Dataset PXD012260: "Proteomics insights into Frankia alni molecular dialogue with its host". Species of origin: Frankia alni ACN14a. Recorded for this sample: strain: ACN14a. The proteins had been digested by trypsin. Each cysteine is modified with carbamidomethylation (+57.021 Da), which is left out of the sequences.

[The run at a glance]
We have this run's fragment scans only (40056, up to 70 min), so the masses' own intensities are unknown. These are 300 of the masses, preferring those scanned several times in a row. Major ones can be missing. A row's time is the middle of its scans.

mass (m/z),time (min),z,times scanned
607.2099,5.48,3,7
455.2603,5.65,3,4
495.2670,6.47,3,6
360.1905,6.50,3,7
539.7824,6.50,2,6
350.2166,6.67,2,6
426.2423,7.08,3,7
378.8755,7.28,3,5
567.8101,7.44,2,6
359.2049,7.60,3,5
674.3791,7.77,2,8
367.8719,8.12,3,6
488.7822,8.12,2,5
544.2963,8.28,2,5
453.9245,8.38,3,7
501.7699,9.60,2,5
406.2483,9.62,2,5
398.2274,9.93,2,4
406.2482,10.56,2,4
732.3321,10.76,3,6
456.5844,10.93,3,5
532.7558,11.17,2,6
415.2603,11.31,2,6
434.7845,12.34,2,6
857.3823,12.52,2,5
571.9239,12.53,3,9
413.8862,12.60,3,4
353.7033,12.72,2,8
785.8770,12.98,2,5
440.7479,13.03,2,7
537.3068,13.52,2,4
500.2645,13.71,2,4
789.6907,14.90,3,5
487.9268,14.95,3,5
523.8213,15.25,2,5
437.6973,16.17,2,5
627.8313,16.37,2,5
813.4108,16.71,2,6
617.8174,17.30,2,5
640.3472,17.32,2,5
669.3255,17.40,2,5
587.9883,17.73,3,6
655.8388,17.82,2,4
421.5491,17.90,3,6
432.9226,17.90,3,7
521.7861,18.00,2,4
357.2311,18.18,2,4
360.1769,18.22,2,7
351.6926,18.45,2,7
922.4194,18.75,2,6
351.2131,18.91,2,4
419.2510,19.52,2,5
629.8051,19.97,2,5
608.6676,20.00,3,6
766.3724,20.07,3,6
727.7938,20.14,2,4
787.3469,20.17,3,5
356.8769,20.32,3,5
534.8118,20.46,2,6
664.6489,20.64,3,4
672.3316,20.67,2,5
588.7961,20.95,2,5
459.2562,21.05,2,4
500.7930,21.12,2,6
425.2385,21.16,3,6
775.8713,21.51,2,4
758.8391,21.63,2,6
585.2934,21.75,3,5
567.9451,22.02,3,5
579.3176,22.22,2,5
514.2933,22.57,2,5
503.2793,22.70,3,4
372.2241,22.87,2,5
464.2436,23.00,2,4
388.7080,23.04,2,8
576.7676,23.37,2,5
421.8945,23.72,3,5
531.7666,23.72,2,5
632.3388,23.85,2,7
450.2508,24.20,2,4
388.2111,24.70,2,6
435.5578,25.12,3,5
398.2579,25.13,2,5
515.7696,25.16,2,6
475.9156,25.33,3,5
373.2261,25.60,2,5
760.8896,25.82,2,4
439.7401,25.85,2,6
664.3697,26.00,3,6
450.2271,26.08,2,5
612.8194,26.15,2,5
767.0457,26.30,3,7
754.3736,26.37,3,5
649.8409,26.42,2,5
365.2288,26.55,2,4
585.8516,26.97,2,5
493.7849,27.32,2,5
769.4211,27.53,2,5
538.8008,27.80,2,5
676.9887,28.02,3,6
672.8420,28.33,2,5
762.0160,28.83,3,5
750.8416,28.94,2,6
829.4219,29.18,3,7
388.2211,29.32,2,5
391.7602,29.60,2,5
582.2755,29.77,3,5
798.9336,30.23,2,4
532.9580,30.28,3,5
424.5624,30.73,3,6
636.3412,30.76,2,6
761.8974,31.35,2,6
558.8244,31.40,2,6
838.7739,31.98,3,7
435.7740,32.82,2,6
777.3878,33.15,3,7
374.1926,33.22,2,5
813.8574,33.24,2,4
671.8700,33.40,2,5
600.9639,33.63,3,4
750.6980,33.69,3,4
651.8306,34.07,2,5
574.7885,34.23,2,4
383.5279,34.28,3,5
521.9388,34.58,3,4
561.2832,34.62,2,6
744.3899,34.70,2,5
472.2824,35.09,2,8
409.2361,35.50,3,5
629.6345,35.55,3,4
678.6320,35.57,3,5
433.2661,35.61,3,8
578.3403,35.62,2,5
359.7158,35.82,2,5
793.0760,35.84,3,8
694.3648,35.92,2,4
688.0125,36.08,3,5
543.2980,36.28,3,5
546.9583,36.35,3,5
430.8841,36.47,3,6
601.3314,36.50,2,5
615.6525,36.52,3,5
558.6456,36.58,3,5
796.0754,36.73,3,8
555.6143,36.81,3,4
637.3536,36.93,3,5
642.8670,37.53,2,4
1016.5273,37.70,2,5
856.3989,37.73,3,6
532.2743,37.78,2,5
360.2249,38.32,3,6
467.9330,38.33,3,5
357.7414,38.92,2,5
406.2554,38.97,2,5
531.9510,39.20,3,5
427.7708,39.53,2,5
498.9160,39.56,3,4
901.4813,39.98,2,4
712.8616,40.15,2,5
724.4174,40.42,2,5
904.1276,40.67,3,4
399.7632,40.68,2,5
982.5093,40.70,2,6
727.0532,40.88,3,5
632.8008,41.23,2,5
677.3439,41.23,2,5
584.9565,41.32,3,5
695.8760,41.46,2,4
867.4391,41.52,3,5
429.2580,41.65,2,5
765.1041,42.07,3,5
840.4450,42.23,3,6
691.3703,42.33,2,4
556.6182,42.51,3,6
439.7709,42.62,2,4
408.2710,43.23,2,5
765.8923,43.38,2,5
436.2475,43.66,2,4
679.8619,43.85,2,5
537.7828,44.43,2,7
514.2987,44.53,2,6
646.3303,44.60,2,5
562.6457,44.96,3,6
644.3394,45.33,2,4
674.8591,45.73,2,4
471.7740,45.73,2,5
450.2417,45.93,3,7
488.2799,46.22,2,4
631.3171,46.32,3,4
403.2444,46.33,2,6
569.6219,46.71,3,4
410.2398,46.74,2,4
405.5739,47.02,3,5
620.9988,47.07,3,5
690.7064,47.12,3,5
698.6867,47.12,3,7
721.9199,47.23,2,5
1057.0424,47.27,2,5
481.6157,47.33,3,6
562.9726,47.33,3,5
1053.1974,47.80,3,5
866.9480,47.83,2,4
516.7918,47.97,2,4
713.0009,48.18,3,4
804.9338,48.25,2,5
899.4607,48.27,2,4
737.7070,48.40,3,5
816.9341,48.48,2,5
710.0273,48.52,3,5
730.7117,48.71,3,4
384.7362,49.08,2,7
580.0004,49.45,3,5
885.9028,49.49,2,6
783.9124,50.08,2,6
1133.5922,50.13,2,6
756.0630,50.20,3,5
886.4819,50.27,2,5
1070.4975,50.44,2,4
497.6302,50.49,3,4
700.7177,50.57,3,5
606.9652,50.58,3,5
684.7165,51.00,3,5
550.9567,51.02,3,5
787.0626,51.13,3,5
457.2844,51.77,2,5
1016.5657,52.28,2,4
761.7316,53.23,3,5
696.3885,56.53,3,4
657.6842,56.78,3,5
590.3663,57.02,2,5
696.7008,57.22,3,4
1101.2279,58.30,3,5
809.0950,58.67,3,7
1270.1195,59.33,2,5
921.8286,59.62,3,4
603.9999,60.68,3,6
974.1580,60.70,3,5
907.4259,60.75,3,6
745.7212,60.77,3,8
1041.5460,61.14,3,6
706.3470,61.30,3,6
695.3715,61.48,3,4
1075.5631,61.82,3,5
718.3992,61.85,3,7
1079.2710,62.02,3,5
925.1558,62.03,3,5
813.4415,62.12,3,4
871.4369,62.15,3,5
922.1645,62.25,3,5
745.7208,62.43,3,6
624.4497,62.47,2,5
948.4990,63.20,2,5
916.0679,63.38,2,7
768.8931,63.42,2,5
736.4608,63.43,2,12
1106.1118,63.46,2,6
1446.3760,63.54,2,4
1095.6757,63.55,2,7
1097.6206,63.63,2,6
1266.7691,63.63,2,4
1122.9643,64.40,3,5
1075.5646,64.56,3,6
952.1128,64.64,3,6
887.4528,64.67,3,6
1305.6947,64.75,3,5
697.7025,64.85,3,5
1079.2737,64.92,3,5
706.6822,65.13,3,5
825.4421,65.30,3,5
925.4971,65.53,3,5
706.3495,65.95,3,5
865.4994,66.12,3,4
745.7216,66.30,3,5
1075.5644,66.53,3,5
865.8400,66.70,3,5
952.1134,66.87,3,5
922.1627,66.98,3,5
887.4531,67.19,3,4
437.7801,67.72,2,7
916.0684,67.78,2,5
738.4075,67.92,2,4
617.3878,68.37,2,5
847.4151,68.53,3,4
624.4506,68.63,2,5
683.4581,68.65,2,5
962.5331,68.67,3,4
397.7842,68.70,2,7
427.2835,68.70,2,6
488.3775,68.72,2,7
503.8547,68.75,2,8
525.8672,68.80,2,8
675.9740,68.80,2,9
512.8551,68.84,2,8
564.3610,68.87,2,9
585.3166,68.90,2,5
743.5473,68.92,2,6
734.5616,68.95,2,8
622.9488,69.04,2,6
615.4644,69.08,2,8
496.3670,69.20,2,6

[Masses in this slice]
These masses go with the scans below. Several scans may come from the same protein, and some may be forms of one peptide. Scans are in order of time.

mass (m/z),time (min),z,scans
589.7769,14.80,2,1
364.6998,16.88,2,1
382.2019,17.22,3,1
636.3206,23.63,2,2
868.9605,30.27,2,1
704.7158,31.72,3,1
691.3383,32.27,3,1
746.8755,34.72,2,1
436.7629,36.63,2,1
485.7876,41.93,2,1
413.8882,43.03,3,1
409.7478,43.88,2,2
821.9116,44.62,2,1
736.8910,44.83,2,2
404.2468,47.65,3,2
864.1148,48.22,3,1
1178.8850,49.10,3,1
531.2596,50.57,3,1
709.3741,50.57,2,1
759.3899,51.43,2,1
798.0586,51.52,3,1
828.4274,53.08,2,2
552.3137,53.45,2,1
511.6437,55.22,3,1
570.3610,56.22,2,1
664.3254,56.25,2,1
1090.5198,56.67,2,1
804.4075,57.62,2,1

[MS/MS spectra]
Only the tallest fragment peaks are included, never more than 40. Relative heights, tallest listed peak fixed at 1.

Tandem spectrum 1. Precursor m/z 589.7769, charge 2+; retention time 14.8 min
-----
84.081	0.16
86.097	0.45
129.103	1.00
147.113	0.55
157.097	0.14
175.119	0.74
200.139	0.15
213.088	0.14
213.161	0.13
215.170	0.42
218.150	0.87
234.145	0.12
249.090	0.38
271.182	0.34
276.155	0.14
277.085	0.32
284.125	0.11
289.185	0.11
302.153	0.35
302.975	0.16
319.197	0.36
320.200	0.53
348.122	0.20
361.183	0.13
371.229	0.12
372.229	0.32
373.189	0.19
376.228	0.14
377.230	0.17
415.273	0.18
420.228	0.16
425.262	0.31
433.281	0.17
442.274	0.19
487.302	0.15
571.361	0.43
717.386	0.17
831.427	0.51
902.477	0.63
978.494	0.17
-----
Top hit: M(+15.99)EANETAAVAR
Probability: 0.99
Close rivals: none found
Source protein: Peptidase (FRAAL1204, Q0RRF3)
Fragment annotation: {"y1": 175.119, "b2-CH4SO": 213.088, "a2": 249.090, "b2": 277.085, "b3-CH4SO": 284.125, "b3": 348.122, "y5": 487.302, "y7": 717.386, "y8": 831.427, "y9": 902.477}

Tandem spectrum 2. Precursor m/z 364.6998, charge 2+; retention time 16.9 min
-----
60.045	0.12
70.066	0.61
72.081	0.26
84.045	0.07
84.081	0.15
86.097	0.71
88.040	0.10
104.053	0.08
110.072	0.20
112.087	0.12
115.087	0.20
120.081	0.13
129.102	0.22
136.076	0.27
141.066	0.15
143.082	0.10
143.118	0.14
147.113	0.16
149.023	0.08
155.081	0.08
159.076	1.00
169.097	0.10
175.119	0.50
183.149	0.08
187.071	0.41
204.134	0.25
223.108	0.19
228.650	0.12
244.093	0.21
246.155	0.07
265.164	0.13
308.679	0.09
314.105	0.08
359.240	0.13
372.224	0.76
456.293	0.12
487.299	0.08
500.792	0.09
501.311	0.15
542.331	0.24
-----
Top hit: DAGLPAGK
Probability: 0.99
Close rivals: none found
Source protein: Butyryl-CoA dehydrogenase (acd, Q0RM16)
Fragment annotation: {"imm. P": 70.066, "imm. K-NH3": 84.081, "imm. L/I": 86.097, "a1": 88.040, "y1-H2O": 129.102, "y1": 147.113, "a2": 159.076, "internal PA": 169.097, "b2": 187.071, "y2": 204.134, "b3": 244.093, "y4": 372.224, "y6": 542.331}

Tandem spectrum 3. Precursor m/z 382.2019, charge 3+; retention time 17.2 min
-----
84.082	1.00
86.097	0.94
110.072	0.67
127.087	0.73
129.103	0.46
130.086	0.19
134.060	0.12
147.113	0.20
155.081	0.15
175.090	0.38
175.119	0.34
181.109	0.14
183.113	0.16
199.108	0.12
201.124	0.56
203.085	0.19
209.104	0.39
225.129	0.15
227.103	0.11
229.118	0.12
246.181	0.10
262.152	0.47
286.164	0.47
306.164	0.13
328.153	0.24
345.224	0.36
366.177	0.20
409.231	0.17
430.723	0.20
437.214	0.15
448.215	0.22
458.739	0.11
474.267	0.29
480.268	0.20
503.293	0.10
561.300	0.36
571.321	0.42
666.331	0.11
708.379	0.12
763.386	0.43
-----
Top hit: DLHAHPELGR
Probability: 0.99
Close rivals: none found
Source protein: Peptidase (FRAAL1204, Q0RRF3)
Fragment annotation: {"imm. L/I": 86.097, "imm. H": 110.072, "y1": 175.119, "a2": 201.124, "b2": 229.118, "y5^2+": 286.164, "y8^3+": 306.164, "y3": 345.224, "b3": 366.177, "b4": 437.214, "y8^2+": 458.739, "y4": 474.267, "y5": 571.321, "y6": 708.379}
Likely co-fragmented peptide: LDGPPADAPHR, 3+, precursor 382.53. Ions: y3 409.231, y4 480.268, y6 666.331, y7 763.386

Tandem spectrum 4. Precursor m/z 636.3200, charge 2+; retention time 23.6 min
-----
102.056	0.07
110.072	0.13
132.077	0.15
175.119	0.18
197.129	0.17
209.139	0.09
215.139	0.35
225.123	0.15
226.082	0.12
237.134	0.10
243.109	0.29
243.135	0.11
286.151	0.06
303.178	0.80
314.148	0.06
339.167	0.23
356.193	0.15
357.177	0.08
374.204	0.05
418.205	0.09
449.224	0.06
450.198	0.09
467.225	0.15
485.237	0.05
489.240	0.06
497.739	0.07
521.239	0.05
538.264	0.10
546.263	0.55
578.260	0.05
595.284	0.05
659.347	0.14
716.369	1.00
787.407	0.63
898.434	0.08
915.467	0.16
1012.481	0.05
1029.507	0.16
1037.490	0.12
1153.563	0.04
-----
Top hit: ELNQAGLGADQR
Probability: 0.99
Close rivals: none found
Source protein: UPF0182 protein FRAAL6027 (FRAAL6027, Q0RD23)
Fragment annotation: {"a1": 102.056, "y1": 175.119, "a2": 215.139, "b2-H2O": 225.123, "internal NQ": 243.109, "b2": 243.135, "y2-NH3": 286.151, "y2": 303.178, "internal NQA": 314.148, "b3-H2O": 339.167, "internal LNQ": 356.193, "b3": 357.177, "y3": 418.205, "b4-H2O": 467.225, "b4": 485.237, "y4": 489.240, "b5-H2O": 538.264, "y5": 546.263, "b6-H2O": 595.284, "y6": 659.347, "y7": 716.369, "y8": 787.407, "y9-NH3": 898.434, "y9": 915.467, "y10-NH3": 1012.481, "y10": 1029.507}

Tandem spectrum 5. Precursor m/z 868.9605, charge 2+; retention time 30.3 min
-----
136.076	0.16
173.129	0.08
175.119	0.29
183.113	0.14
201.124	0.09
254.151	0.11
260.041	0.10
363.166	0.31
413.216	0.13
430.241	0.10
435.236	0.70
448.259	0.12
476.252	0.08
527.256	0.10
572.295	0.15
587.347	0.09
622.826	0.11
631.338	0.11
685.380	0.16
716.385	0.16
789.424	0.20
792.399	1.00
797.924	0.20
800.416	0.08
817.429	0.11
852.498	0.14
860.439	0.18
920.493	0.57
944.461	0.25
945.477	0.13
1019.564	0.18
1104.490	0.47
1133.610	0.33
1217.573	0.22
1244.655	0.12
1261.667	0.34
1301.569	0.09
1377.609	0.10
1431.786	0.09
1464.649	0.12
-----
Top hit: AAYGIQNVKPQSYAAR
Probability: 0.99
Close rivals: none found
Source protein: UPF0182 protein FRAAL6027 (FRAAL6027, Q0RD23)
Fragment annotation: {"imm. Y": 136.076, "y1": 175.119, "b4": 363.166, "internal GIQN": 413.216, "a5": 448.259, "b5": 476.252, "y11-NH3^2+": 622.826, "y11^2+": 631.338, "y13^2+": 716.385, "a8": 789.424, "y7": 792.399, "y14^2+": 797.924, "b8": 817.429, "precursor-NH3^2+": 860.439, "y8": 920.493, "y9": 1019.564, "y10": 1133.610, "y11-NH3": 1244.655, "y11": 1261.667, "y13": 1431.786}
Likely co-fragmented peptide: VTASCICGSDLHPYR, 2+, precursor 868.40. Ions: b2 201.124, y3 435.236, y4 572.295, y5 685.380, y8 944.461, y9 1104.490, y10 1217.573, b12 1301.569, y11 1377.609

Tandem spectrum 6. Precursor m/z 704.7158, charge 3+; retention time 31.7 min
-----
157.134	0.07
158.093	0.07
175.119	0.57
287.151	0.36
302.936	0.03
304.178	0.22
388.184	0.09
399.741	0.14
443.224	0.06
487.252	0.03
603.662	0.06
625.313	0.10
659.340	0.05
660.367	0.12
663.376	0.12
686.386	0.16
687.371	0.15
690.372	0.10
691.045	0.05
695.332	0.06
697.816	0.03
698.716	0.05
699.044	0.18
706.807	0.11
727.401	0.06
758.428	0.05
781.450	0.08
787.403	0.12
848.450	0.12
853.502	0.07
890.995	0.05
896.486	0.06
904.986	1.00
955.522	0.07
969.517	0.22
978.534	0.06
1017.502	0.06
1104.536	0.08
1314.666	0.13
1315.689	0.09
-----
Top hit: FRPQLRPLSTEQQNLER
Probability: 0.99
Close rivals: none found
Source protein: UPF0182 protein FRAAL6027 (FRAAL6027, Q0RD23)
Fragment annotation: {"y1-NH3": 158.093, "y1": 175.119, "b2-NH3": 287.151, "b2": 304.178, "b6^2+": 399.741, "y15^3+": 603.662, "y5": 659.340, "b11^2+": 663.376, "precursor-H2O^3+": 698.716, "precursor-NH3^3+": 699.044, "b12^2+": 727.401, "b6-NH3": 781.450, "y6": 787.403, "b14^2+": 848.450, "b15-NH3^2+": 896.486, "b15^2+": 904.986, "b16^2+": 969.517, "y8": 1017.502, "y9": 1104.536, "y11": 1314.666}

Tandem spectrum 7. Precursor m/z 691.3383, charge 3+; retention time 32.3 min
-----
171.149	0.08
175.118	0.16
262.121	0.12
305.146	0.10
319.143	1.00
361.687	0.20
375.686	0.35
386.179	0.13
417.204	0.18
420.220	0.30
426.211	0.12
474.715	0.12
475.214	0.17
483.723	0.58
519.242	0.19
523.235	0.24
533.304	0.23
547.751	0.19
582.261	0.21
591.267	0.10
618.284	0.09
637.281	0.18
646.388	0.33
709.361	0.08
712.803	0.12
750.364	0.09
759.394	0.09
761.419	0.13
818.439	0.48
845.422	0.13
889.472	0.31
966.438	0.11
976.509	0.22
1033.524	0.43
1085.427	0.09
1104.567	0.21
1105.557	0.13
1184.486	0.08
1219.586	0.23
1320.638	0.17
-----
Top hit: unknown

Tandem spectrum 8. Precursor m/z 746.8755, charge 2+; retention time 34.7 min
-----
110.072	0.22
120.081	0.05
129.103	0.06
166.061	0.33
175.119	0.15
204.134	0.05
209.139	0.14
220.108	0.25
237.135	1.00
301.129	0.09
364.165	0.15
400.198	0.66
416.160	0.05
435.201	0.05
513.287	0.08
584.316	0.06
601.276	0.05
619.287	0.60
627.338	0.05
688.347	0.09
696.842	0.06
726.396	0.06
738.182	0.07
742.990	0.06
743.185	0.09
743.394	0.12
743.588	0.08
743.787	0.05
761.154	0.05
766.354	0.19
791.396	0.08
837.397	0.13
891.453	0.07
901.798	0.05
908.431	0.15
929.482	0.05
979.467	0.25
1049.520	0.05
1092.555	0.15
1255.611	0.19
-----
Top hit: unknown
Seems to contain ions of: VHYIAAAFPSACGK, 2+, precursor 746.37. Ions: y2 204.134, b2 237.135, y3 364.165, b3 400.198, y4 435.201, b5 584.316, y6 619.287, b7 726.396, y7 766.354, y8 837.397, y9 908.431, y10 979.467, y11 1092.555, y12 1255.611

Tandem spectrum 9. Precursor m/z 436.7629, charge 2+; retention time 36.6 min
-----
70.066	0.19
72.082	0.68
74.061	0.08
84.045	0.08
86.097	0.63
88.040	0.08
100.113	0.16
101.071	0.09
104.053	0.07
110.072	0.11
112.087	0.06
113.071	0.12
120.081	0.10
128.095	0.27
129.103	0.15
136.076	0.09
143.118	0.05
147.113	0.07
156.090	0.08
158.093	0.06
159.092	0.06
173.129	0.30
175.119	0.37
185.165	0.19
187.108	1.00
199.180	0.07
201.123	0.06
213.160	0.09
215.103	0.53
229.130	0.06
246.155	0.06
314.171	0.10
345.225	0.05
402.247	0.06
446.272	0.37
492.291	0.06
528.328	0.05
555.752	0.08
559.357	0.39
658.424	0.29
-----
Top hit: DVVLTVAR
Probability: 0.99
Close rivals: none found
Source protein: CRISPR-associated protein (FRAAL0453, Q0RTH0)
Fragment annotation: {"imm. V": 72.082, "imm. T": 74.061, "imm. L/I": 86.097, "a1": 88.040, "imm. R-NH3": 112.087, "y1-NH3": 158.093, "internal TV-CO": 173.129, "y1": 175.119, "internal VL-CO": 185.165, "a2": 187.108, "internal TV": 201.123, "internal VL": 213.160, "b2": 215.103, "y2-NH3": 229.130, "y2": 246.155, "b3": 314.171, "y3": 345.225, "y4": 446.272, "y5": 559.357, "y6": 658.424}

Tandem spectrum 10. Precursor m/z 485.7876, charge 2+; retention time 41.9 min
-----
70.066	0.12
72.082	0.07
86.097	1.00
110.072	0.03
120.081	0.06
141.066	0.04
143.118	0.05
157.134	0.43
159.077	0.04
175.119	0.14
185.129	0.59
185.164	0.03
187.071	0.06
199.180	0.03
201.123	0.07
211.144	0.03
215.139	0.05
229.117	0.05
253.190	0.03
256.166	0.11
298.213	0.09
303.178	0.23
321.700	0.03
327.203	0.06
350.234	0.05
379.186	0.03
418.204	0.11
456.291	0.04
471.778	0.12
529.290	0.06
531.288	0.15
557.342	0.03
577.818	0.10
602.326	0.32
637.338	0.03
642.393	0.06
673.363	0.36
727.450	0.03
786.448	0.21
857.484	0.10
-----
Top hit: IALAALDAGR
Probability: 0.99
Close rivals: none found
Source protein: Butyryl-CoA dehydrogenase (acd, Q0RM16)
Fragment annotation: {"imm. L/I": 86.097, "a2": 157.134, "internal DA-CO": 159.077, "y1": 175.119, "b2": 185.129, "internal DA": 187.071, "internal LD-CO": 201.123, "internal LD": 229.117, "internal ALA": 256.166, "b3": 298.213, "y3": 303.178, "internal ALAA": 327.203, "y4": 418.204, "y5": 531.288, "y6": 602.326, "y7": 673.363, "y8": 786.448, "y9": 857.484}

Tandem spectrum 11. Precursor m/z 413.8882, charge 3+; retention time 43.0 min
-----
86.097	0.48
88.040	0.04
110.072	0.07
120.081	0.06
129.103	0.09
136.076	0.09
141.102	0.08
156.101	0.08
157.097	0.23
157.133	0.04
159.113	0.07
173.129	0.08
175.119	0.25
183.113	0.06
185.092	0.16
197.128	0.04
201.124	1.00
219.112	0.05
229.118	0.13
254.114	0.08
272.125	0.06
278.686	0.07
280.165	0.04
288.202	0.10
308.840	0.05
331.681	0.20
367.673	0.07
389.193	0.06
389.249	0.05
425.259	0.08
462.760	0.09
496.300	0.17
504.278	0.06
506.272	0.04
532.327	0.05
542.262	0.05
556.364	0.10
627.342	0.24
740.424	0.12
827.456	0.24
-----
Top hit: DISPSLMAHLR
Probability: 0.99
Close rivals: none found
Source protein: UPF0182 protein FRAAL6027 (FRAAL6027, Q0RD23)
Fragment annotation: {"imm. L/I": 86.097, "a1": 88.040, "imm. H": 110.072, "internal SP-CO": 157.097, "y1": 175.119, "internal SP": 185.092, "a2": 201.124, "b2": 229.118, "internal SPS-H2O": 254.114, "internal SPS": 272.125, "y2": 288.202, "y8^3+": 308.840, "y3": 425.259, "y8^2+": 462.760, "y4": 496.300, "y9^2+": 506.272, "y5": 627.342, "y6": 740.424, "y7": 827.456}

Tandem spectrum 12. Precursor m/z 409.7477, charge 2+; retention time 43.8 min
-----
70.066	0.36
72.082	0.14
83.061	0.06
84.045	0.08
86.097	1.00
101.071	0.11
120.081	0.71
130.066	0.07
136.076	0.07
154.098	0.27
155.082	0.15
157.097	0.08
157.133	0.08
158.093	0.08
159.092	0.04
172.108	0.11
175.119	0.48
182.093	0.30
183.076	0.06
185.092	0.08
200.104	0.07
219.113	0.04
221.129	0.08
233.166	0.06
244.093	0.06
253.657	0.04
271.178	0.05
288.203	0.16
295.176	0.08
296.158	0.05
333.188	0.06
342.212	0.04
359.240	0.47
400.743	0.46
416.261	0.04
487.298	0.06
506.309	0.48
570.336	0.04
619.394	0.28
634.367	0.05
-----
Top hit: QALFALR
Probability: 0.99
Close rivals: none found
Source protein: UPF0182 protein FRAAL6027 (FRAAL6027, Q0RD23)
Fragment annotation: {"imm. Q-NH3": 84.045, "imm. L/I": 86.097, "a1": 101.071, "imm. F": 120.081, "y1-NH3": 158.093, "a2": 172.108, "y1": 175.119, "b2-H2O": 182.093, "b2-NH3": 183.076, "b2": 200.104, "internal FA": 219.113, "y4^2+": 253.657, "y2-NH3": 271.178, "y2": 288.203, "b3-H2O": 295.176, "b3-NH3": 296.158, "y3-NH3": 342.212, "y3": 359.240, "precursor-H2O^2+": 400.743, "y4": 506.309, "y5": 619.394}

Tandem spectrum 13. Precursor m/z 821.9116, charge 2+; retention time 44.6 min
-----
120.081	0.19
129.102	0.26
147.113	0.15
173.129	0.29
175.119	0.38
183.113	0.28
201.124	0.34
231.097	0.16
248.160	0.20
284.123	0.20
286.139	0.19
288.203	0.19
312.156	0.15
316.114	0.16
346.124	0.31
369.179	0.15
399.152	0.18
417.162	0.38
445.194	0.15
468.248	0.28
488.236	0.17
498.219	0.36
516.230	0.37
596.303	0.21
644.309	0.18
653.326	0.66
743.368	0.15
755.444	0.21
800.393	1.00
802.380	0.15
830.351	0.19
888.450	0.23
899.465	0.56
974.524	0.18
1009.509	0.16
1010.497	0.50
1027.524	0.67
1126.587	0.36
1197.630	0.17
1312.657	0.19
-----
Top hit: VTEDAVQVFGGAGYTK isolated at M+1
Probability: 0.99
Close rivals: none found
Source protein: Butyryl-CoA dehydrogenase (acd, Q0RM16)
Fragment annotation: {"imm. F": 120.081, "y1-H2O": 129.102, "y1": 147.113, "a2": 173.129, "b2-H2O": 183.113, "b2": 201.124, "internal TE": 231.097, "y2": 248.160, "internal DAV": 286.139, "b3-H2O": 312.156, "internal EDA": 316.114, "internal TED": 346.124, "internal TEDA": 417.162, "b4": 445.194, "y4": 468.248, "a5": 488.236, "b5-H2O": 498.219, "b5": 516.230, "y6": 596.303, "y7": 653.326, "b7": 743.368, "y8": 800.393, "y9": 899.465, "y10-H2O": 1009.509, "y10-NH3": 1010.497, "y10": 1027.524, "y11": 1126.587, "y12": 1197.630, "y13": 1312.657}

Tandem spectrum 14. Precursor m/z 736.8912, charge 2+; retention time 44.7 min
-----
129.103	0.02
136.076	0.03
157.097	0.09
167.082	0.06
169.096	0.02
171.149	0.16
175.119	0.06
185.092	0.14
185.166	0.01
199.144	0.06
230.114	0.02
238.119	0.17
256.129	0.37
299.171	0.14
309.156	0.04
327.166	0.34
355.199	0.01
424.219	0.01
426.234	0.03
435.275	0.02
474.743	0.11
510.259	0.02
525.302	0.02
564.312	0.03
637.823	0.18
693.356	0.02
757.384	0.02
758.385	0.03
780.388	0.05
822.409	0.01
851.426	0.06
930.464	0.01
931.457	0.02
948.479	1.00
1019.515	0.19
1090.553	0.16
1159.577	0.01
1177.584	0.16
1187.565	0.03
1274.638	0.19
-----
Top hit: none found

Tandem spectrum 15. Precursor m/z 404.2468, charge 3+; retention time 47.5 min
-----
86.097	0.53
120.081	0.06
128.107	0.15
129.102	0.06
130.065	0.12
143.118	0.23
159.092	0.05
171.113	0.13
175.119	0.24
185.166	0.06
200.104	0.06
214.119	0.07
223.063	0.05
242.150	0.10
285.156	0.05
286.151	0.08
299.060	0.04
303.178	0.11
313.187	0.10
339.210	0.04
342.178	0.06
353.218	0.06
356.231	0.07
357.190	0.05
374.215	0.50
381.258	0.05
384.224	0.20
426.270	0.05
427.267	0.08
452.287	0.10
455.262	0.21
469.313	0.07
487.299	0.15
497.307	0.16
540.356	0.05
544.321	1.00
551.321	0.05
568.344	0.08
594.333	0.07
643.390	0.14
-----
Top hit: LGIAAAAVGLAQR
Probability: 0.99
Close rivals: none found
Source protein: Butyryl-CoA dehydrogenase (acd, Q0RM16)
Fragment annotation: {"imm. L/I": 86.097, "a2": 143.118, "b2": 171.113, "y1": 175.119, "internal AQ": 200.104, "internal AAA": 214.119, "internal GIA": 242.150, "internal AAAA": 285.156, "y2-NH3": 286.151, "y2": 303.178, "internal LAQ": 313.187, "y3-NH3": 357.190, "y3": 374.215, "b5": 426.270, "a6": 469.313, "y4": 487.299, "b6": 497.307, "y5": 544.321, "b7": 568.344, "y6": 643.390}

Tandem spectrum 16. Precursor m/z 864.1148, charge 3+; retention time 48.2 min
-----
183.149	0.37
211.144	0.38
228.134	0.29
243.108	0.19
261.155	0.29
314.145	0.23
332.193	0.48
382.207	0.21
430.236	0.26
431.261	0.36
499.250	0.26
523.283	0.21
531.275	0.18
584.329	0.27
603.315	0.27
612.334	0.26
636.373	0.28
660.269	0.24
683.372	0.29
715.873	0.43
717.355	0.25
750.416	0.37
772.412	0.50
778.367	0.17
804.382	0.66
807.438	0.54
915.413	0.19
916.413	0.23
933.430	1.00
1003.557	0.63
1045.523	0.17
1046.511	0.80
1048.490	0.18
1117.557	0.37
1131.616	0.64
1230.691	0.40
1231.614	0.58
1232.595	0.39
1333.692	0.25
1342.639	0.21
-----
Top hit: LPPGGTINGPVQVQNAIESNGDVANK isolated at M+1
Probability: 0.98
Close rivals: none found
Source protein: UPF0182 protein FRAAL6027 (FRAAL6027, Q0RD23)
Fragment annotation: {"a2": 183.149, "b2": 211.144, "internal IN": 228.134, "internal QN": 243.108, "y2": 261.155, "internal QNA": 314.145, "y3": 332.193, "internal INGP": 382.207, "y4": 431.261, "b6": 523.283, "y6": 603.315, "b7": 636.373, "y7": 717.355, "b8": 750.416, "y8": 804.382, "b9": 807.438, "y9-H2O": 915.413, "y9-NH3": 916.413, "y9": 933.430, "b11": 1003.557, "y10": 1046.511, "y11": 1117.557, "b12": 1131.616, "b13": 1230.691, "y13-NH3": 1342.639}

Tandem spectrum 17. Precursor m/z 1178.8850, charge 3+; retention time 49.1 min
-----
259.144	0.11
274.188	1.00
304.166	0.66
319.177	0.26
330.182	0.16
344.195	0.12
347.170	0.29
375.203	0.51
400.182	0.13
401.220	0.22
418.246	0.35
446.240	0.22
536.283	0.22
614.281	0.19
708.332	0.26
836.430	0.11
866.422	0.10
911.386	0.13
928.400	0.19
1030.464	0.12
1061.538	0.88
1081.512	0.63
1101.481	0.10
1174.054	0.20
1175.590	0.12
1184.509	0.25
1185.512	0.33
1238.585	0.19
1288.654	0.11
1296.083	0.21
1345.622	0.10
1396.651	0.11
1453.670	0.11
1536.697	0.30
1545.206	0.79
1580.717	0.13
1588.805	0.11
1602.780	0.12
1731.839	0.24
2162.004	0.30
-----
Top hit: GFVAAPSNTVDEGQPAFDEGEQNLPQKGDFDVR
Probability: 0.99
Close rivals: none found
Source protein: UPF0182 protein FRAAL6027 (FRAAL6027, Q0RD23)
Fragment annotation: {"y2": 274.188, "b3": 304.166, "b4": 375.203, "internal PSNT": 400.182, "a5": 418.246, "b5": 446.240, "y4": 536.283, "internal PSNTVD": 614.281, "y6": 708.332, "y7": 836.430, "y15^2+": 866.422, "y9": 1061.538, "y19^2+": 1081.512, "y21^2+": 1174.054, "y22^2+": 1238.585, "y11": 1288.654, "y23^2+": 1296.083, "y24^2+": 1345.622, "b15-NH3": 1453.670, "y28-NH3^2+": 1536.697, "y28^2+": 1545.206, "y29^2+": 1580.717, "y14": 1602.780, "y15": 1731.839, "y19": 2162.004}

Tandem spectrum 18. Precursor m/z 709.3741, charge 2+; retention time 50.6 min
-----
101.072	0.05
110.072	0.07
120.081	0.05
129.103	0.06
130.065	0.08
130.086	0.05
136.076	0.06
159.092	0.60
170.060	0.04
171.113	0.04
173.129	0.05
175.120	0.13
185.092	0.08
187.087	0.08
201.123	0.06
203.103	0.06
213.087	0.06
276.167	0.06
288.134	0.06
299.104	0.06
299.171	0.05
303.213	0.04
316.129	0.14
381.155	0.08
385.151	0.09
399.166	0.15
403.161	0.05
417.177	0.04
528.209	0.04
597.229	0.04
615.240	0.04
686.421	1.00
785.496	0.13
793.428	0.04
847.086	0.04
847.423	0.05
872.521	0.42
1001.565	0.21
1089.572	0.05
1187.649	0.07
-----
Top hit: ETWESVPTLVTR
Probability: 0.90
Close rivals: none found
Source protein: Peptidase (FRAAL1204, Q0RRF3)
Fragment annotation: {"imm. W": 159.092, "internal VT-CO": 173.129, "y1": 175.120, "internal VT": 201.123, "a2": 203.103, "b2-H2O": 213.087, "y2": 276.167, "internal TW": 288.134, "internal WE": 316.129, "internal WES-H2O": 385.151, "b3-H2O": 399.166, "internal WES": 403.161, "b3": 417.177, "b4-H2O": 528.209, "b5-H2O": 615.240, "y6": 686.421, "y7": 785.496, "y8": 872.521, "y9": 1001.565, "y10": 1187.649}

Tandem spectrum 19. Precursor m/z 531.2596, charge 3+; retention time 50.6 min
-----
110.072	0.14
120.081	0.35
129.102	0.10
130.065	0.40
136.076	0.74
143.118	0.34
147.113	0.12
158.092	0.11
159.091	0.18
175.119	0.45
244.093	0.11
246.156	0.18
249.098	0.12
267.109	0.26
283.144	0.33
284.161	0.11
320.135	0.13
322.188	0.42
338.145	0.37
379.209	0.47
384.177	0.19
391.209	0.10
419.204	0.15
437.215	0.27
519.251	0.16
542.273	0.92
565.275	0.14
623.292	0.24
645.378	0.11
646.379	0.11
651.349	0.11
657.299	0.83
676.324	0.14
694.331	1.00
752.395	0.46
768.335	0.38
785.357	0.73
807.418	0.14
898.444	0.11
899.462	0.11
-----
Top hit: EHAVWALQDYGFR
Probability: 0.99
Close rivals: none found
Source protein: 3-isopropylmalate dehydratase small subunit (leuD, Q0RDK8)
Fragment annotation: {"imm. H": 110.072, "imm. F": 120.081, "imm. Y": 136.076, "y1-NH3": 158.092, "imm. W": 159.091, "y1": 175.119, "internal QD": 244.093, "b2-H2O": 249.098, "b2": 267.109, "b3-H2O": 320.135, "y2": 322.188, "b3": 338.145, "y3": 379.209, "y6-H2O^2+": 384.177, "b4-H2O": 419.204, "b4": 437.215, "y4": 542.273, "b5": 623.292, "y5": 657.299, "b6-H2O": 676.324, "b6": 694.331, "y6-NH3": 768.335, "y6": 785.357, "b7": 807.418, "y7": 898.444}

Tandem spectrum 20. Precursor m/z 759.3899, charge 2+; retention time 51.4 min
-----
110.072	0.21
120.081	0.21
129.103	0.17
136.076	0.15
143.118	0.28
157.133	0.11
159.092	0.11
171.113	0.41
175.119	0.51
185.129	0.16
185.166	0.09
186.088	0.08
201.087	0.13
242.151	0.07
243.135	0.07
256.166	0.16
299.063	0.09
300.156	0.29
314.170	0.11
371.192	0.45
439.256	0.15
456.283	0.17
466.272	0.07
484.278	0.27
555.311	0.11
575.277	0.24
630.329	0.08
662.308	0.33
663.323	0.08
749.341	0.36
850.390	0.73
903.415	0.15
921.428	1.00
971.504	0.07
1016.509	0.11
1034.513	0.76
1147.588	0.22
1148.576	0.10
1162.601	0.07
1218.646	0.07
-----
Top hit: GLEALLATSSPTSDR
Probability: 0.90
Close rivals: none found
Source protein: CRISPR-associated protein (FRAAL0453, Q0RTH0)
Fragment annotation: {"a2": 143.118, "internal AL-CO": 157.133, "b2": 171.113, "y1": 175.119, "internal AL": 185.129, "internal EA": 201.087, "internal LE": 243.135, "b3": 300.156, "internal LEA": 314.170, "b4": 371.192, "a5": 456.283, "b5-H2O": 466.272, "b5": 484.278, "y5": 575.277, "y6": 662.308, "y7": 749.341, "y8": 850.390, "y9-H2O": 903.415, "y9": 921.428, "y10-H2O": 1016.509, "y10": 1034.513, "y11": 1147.588}

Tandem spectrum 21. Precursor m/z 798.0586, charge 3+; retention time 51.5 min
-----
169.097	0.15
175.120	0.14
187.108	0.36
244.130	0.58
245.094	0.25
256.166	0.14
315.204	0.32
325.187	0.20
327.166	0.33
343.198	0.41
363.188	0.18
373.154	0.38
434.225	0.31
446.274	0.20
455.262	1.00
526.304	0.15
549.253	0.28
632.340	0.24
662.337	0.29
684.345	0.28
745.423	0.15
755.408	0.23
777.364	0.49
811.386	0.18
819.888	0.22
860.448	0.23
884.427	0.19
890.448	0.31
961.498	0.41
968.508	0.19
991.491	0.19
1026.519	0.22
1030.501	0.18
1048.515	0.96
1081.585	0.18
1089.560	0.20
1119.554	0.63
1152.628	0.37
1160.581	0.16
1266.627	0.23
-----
Top hit: KNPPDFNAYGQAQTDLADALSR
Probability: 0.90
Close rivals: none found
Source protein: UPF0182 protein FRAAL6027 (FRAAL6027, Q0RD23)
Fragment annotation: {"y1": 175.120, "y4": 446.274, "y6": 632.340, "y7": 745.423, "y8": 860.448, "b8": 884.427, "y9": 961.498, "y10": 1089.560, "y11": 1160.581}

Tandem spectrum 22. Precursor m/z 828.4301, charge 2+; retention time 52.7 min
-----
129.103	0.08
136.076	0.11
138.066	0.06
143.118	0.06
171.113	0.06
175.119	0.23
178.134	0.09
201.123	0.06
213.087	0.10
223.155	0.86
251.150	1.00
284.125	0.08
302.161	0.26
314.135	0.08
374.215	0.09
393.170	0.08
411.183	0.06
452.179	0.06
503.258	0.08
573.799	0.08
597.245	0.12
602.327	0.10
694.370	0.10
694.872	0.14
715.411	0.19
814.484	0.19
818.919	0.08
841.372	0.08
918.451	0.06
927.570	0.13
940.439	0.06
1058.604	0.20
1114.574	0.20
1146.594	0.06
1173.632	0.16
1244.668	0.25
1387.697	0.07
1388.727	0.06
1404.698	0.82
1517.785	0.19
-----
Top hit: not identified

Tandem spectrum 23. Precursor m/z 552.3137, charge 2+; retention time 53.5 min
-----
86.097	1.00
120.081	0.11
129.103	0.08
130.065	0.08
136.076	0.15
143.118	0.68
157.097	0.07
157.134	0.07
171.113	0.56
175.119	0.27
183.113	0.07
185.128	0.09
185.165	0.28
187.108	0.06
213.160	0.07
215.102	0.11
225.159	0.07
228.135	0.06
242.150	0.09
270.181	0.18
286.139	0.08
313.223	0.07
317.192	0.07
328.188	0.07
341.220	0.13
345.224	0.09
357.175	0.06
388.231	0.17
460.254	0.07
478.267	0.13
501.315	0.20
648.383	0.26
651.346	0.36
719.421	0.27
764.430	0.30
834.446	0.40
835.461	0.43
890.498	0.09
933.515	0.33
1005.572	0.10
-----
Top hit: AVVDAFLAAAR
Probability: 0.99
Close rivals: none found
Source protein: RNA polymerase ECF-subfamily sigma factor (FRAAL3705, Q0RJG4)
Fragment annotation: {"imm. L/I": 86.097, "imm. F": 120.081, "a2": 143.118, "internal LA-CO": 157.134, "b2": 171.113, "y1": 175.119, "internal LA": 185.128, "internal VD-CO": 187.108, "internal VD": 215.102, "b3": 270.181, "internal VDA": 286.139, "y3": 317.192, "y4": 388.231, "y5": 501.315, "y6": 648.383, "y7": 719.421, "y8": 834.446, "y9": 933.515}

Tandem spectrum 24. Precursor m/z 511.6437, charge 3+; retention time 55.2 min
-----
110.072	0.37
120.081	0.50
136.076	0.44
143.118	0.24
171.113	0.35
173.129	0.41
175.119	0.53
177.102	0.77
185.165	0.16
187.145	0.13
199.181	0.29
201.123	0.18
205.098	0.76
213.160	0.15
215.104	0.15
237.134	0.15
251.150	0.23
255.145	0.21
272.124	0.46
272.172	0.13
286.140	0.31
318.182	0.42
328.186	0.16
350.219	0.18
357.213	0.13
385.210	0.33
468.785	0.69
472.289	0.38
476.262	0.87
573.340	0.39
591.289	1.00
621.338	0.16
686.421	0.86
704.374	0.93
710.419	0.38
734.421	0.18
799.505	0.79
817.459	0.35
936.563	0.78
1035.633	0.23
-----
Top hit: LGDVLVHLLTPTVR
Probability: 0.99
Close rivals: none found
Source protein: CRISPR-associated protein (FRAAL0453, Q0RTH0)
Fragment annotation: {"imm. H": 110.072, "a2": 143.118, "b2": 171.113, "internal TV-CO": 173.129, "y1": 175.119, "internal VL-CO": 185.165, "internal TV": 201.123, "internal VL": 213.160, "internal DV": 215.104, "internal VH": 237.134, "internal HL": 251.150, "internal GDV": 272.124, "b3": 286.140, "internal DVL": 328.186, "internal LVH": 350.219, "a4": 357.213, "b4": 385.210, "y8^2+": 468.785, "y4": 472.289, "y5": 573.340, "y6": 686.421, "y13^2+": 710.419, "b7": 734.421, "y7": 799.505, "y8": 936.563, "y9": 1035.633}

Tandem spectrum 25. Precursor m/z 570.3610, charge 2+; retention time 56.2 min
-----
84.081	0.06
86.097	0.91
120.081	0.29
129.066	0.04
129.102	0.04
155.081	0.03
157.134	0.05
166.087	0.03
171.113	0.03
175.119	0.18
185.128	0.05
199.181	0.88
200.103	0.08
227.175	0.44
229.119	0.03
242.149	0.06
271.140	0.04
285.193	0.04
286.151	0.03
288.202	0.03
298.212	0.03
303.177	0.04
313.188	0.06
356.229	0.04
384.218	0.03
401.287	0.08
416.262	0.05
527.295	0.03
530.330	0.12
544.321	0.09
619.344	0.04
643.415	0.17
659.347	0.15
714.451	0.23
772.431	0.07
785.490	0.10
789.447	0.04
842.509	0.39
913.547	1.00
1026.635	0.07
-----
Top hit: LLAGAALELLR
Probability: 0.99
Close rivals: none found
Source protein: Peptidase (FRAAL1204, Q0RRF3)
Fragment annotation: {"imm. L/I": 86.097, "internal AG": 129.066, "internal LA-CO": 157.134, "y1": 175.119, "internal LA": 185.128, "a2": 199.181, "internal AGA": 200.103, "b2": 227.175, "internal LAG": 242.149, "internal AGAA": 271.140, "y2": 288.202, "b3": 298.212, "internal LAGA": 313.188, "y3": 401.287, "y4": 530.330, "y5": 643.415, "y6": 714.451, "y7": 785.490, "y8": 842.509, "y9": 913.547, "y10": 1026.635}

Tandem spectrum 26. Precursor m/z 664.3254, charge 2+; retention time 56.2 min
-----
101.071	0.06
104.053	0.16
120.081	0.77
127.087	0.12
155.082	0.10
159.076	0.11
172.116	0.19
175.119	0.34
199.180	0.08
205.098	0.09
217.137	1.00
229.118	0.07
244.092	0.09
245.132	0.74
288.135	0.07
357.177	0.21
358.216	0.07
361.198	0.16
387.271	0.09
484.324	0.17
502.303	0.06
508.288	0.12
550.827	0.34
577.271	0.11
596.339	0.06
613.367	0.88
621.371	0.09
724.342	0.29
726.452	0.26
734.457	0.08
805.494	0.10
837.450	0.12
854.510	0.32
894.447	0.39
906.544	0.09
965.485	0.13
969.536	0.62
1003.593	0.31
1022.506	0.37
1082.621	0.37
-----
Top hit: TGFGAGLFSEWR
Probability: 0.99
Close rivals: none found
Source protein: 3-isopropylmalate dehydratase small subunit (leuD, Q0RDK8)
Fragment annotation: {"imm. F": 120.081, "b2": 159.076, "y1": 175.119, "b3-H2O": 288.135, "y2": 361.198, "y4": 577.271, "y5": 724.342, "y7": 894.447, "y8": 965.485, "y9": 1022.506}

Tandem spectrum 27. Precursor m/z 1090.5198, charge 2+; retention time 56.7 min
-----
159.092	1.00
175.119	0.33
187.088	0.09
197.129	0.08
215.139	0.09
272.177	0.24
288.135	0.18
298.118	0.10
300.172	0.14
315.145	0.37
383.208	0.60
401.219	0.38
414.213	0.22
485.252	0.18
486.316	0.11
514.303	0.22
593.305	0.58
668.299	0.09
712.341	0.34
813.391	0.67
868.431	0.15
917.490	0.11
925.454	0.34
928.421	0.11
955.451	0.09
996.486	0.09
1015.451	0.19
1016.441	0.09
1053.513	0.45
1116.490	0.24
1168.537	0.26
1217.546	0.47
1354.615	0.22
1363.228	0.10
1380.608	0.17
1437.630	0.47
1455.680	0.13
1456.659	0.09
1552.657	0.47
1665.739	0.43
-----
Top hit: ITWILDGYTTSDGYPYSAR isolated at M+1
Probability: 0.99
Close rivals: none found
Source protein: UPF0182 protein FRAAL6027 (FRAAL6027, Q0RD23)
Fragment annotation: {"imm. W": 159.092, "y1": 175.119, "b2-H2O": 197.129, "b2": 215.139, "internal WI-CO": 272.177, "internal TW": 288.135, "internal WI": 300.172, "b3-H2O": 383.208, "b3": 401.219, "b4": 514.303, "y5": 593.305, "y7": 813.391, "y8": 928.421, "y9": 1015.451, "y10": 1116.490, "y11": 1217.546, "y12": 1380.608, "y13": 1437.630, "y14": 1552.657, "y15": 1665.739}

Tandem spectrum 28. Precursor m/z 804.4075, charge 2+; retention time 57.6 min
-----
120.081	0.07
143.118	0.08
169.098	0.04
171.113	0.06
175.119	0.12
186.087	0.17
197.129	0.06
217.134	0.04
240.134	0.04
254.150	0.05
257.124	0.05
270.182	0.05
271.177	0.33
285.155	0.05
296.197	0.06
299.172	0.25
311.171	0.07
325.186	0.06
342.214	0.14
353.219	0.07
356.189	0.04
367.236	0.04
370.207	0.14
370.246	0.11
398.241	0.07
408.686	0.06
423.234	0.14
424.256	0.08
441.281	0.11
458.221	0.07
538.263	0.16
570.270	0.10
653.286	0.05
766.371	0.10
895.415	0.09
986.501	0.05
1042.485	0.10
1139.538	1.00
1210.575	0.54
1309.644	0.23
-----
Top hit: GAGLVAPFELDDFTR
Probability: 0.99
Close rivals: none found
Source protein: 3-isopropylmalate dehydratase small subunit (leuD, Q0RDK8)
Fragment annotation: {"imm. F": 120.081, "internal GL-CO": 143.118, "internal AP": 169.098, "internal GL": 171.113, "y1": 175.119, "b3": 186.087, "internal GLV": 270.182, "a4": 271.177, "b4": 299.172, "a5": 370.246, "b5": 398.241, "y3": 423.234, "y4": 538.263, "y9^2+": 570.270, "y5": 653.286, "y6": 766.371, "y7": 895.415, "y8": 1042.485, "y9": 1139.538, "y10": 1210.575, "y11": 1309.644}

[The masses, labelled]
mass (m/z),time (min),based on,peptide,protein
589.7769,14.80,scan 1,M(+15.99)EANETAAVAR,Peptidase (Q0RRF3)
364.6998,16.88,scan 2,DAGLPAGK,acd
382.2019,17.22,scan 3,DLHAHPELGR,Peptidase (Q0RRF3)
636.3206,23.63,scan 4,ELNQAGLGADQR,FRAAL6027
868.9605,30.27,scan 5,AAYGIQNVKPQSYAAR,FRAAL6027
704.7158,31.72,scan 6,FRPQLRPLSTEQQNLER,FRAAL6027
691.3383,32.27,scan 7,not assigned,-
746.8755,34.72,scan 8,not assigned,-
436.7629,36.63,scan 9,DVVLTVAR,CRISPR-associated protein (Q0RTH0)
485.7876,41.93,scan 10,IALAALDAGR,acd
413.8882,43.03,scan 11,DISPSLMAHLR,FRAAL6027
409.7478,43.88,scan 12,QALFALR,FRAAL6027
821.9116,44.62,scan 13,VTEDAVQVFGGAGYTK isolated at M+1,acd
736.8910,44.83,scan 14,not assigned,-
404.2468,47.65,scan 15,LGIAAAAVGLAQR,acd
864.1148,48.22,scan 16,LPPGGTINGPVQVQNAIESNGDVANK isolated at M+1,FRAAL6027
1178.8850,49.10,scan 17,GFVAAPSNTVDEGQPAFDEGEQNLPQKGDFDVR,FRAAL6027
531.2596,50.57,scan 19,EHAVWALQDYGFR,leuD
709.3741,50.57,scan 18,ETWESVPTLVTR,Peptidase (Q0RRF3)
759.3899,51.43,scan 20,GLEALLATSSPTSDR,CRISPR-associated protein (Q0RTH0)
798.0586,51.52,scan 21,KNPPDFNAYGQAQTDLADALSR,FRAAL6027
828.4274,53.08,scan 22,not assigned,-
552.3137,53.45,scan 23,AVVDAFLAAAR,RNA polymerase ECF-subfamily sigma factor (Q0RJG4)
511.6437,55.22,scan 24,LGDVLVHLLTPTVR,CRISPR-associated protein (Q0RTH0)
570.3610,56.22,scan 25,LLAGAALELLR,Peptidase (Q0RRF3)
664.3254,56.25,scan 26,TGFGAGLFSEWR,leuD
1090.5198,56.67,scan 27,ITWILDGYTTSDGYPYSAR isolated at M+1,FRAAL6027
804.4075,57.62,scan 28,GAGLVAPFELDDFTR,leuD

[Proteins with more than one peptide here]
- Scans 1, 3, 18 and 25: 4 peptides of Peptidase (FRAAL1204, Q0RRF3). These scans cover residues 1-11, 26-35, 275-286 and 389-399 of its 405 residues.
- Scans 2, 10, 13 and 15: 4 peptides of Butyryl-CoA dehydrogenase (acd, Q0RM16). These scans cover residues 236-258, 309-316 and 332-347 of its 382 residues.
- Scans 4, 5, 6, 11, 12, 16, 17, 21 and 27: 9 peptides of UPF0182 protein FRAAL6027 (FRAAL6027, Q0RD23). These scans cover residues 84-100, 329-344, 415-426, 440-472, 524-530, 580-598, 670-680, 776-801 and 933-954 of its 1026 residues.
- Scans 9, 20 and 24: 3 peptides of CRISPR-associated protein (FRAAL0453, Q0RTH0). These scans cover residues 271-285, 349-356 and 389-402 of its 490 residues.
- Scans 19, 26 and 28: 3 peptides of 3-isopropylmalate dehydratase small subunit (leuD, Q0RDK8). These scans cover residues 36-47, 78-90 and 146-160 of its 195 residues.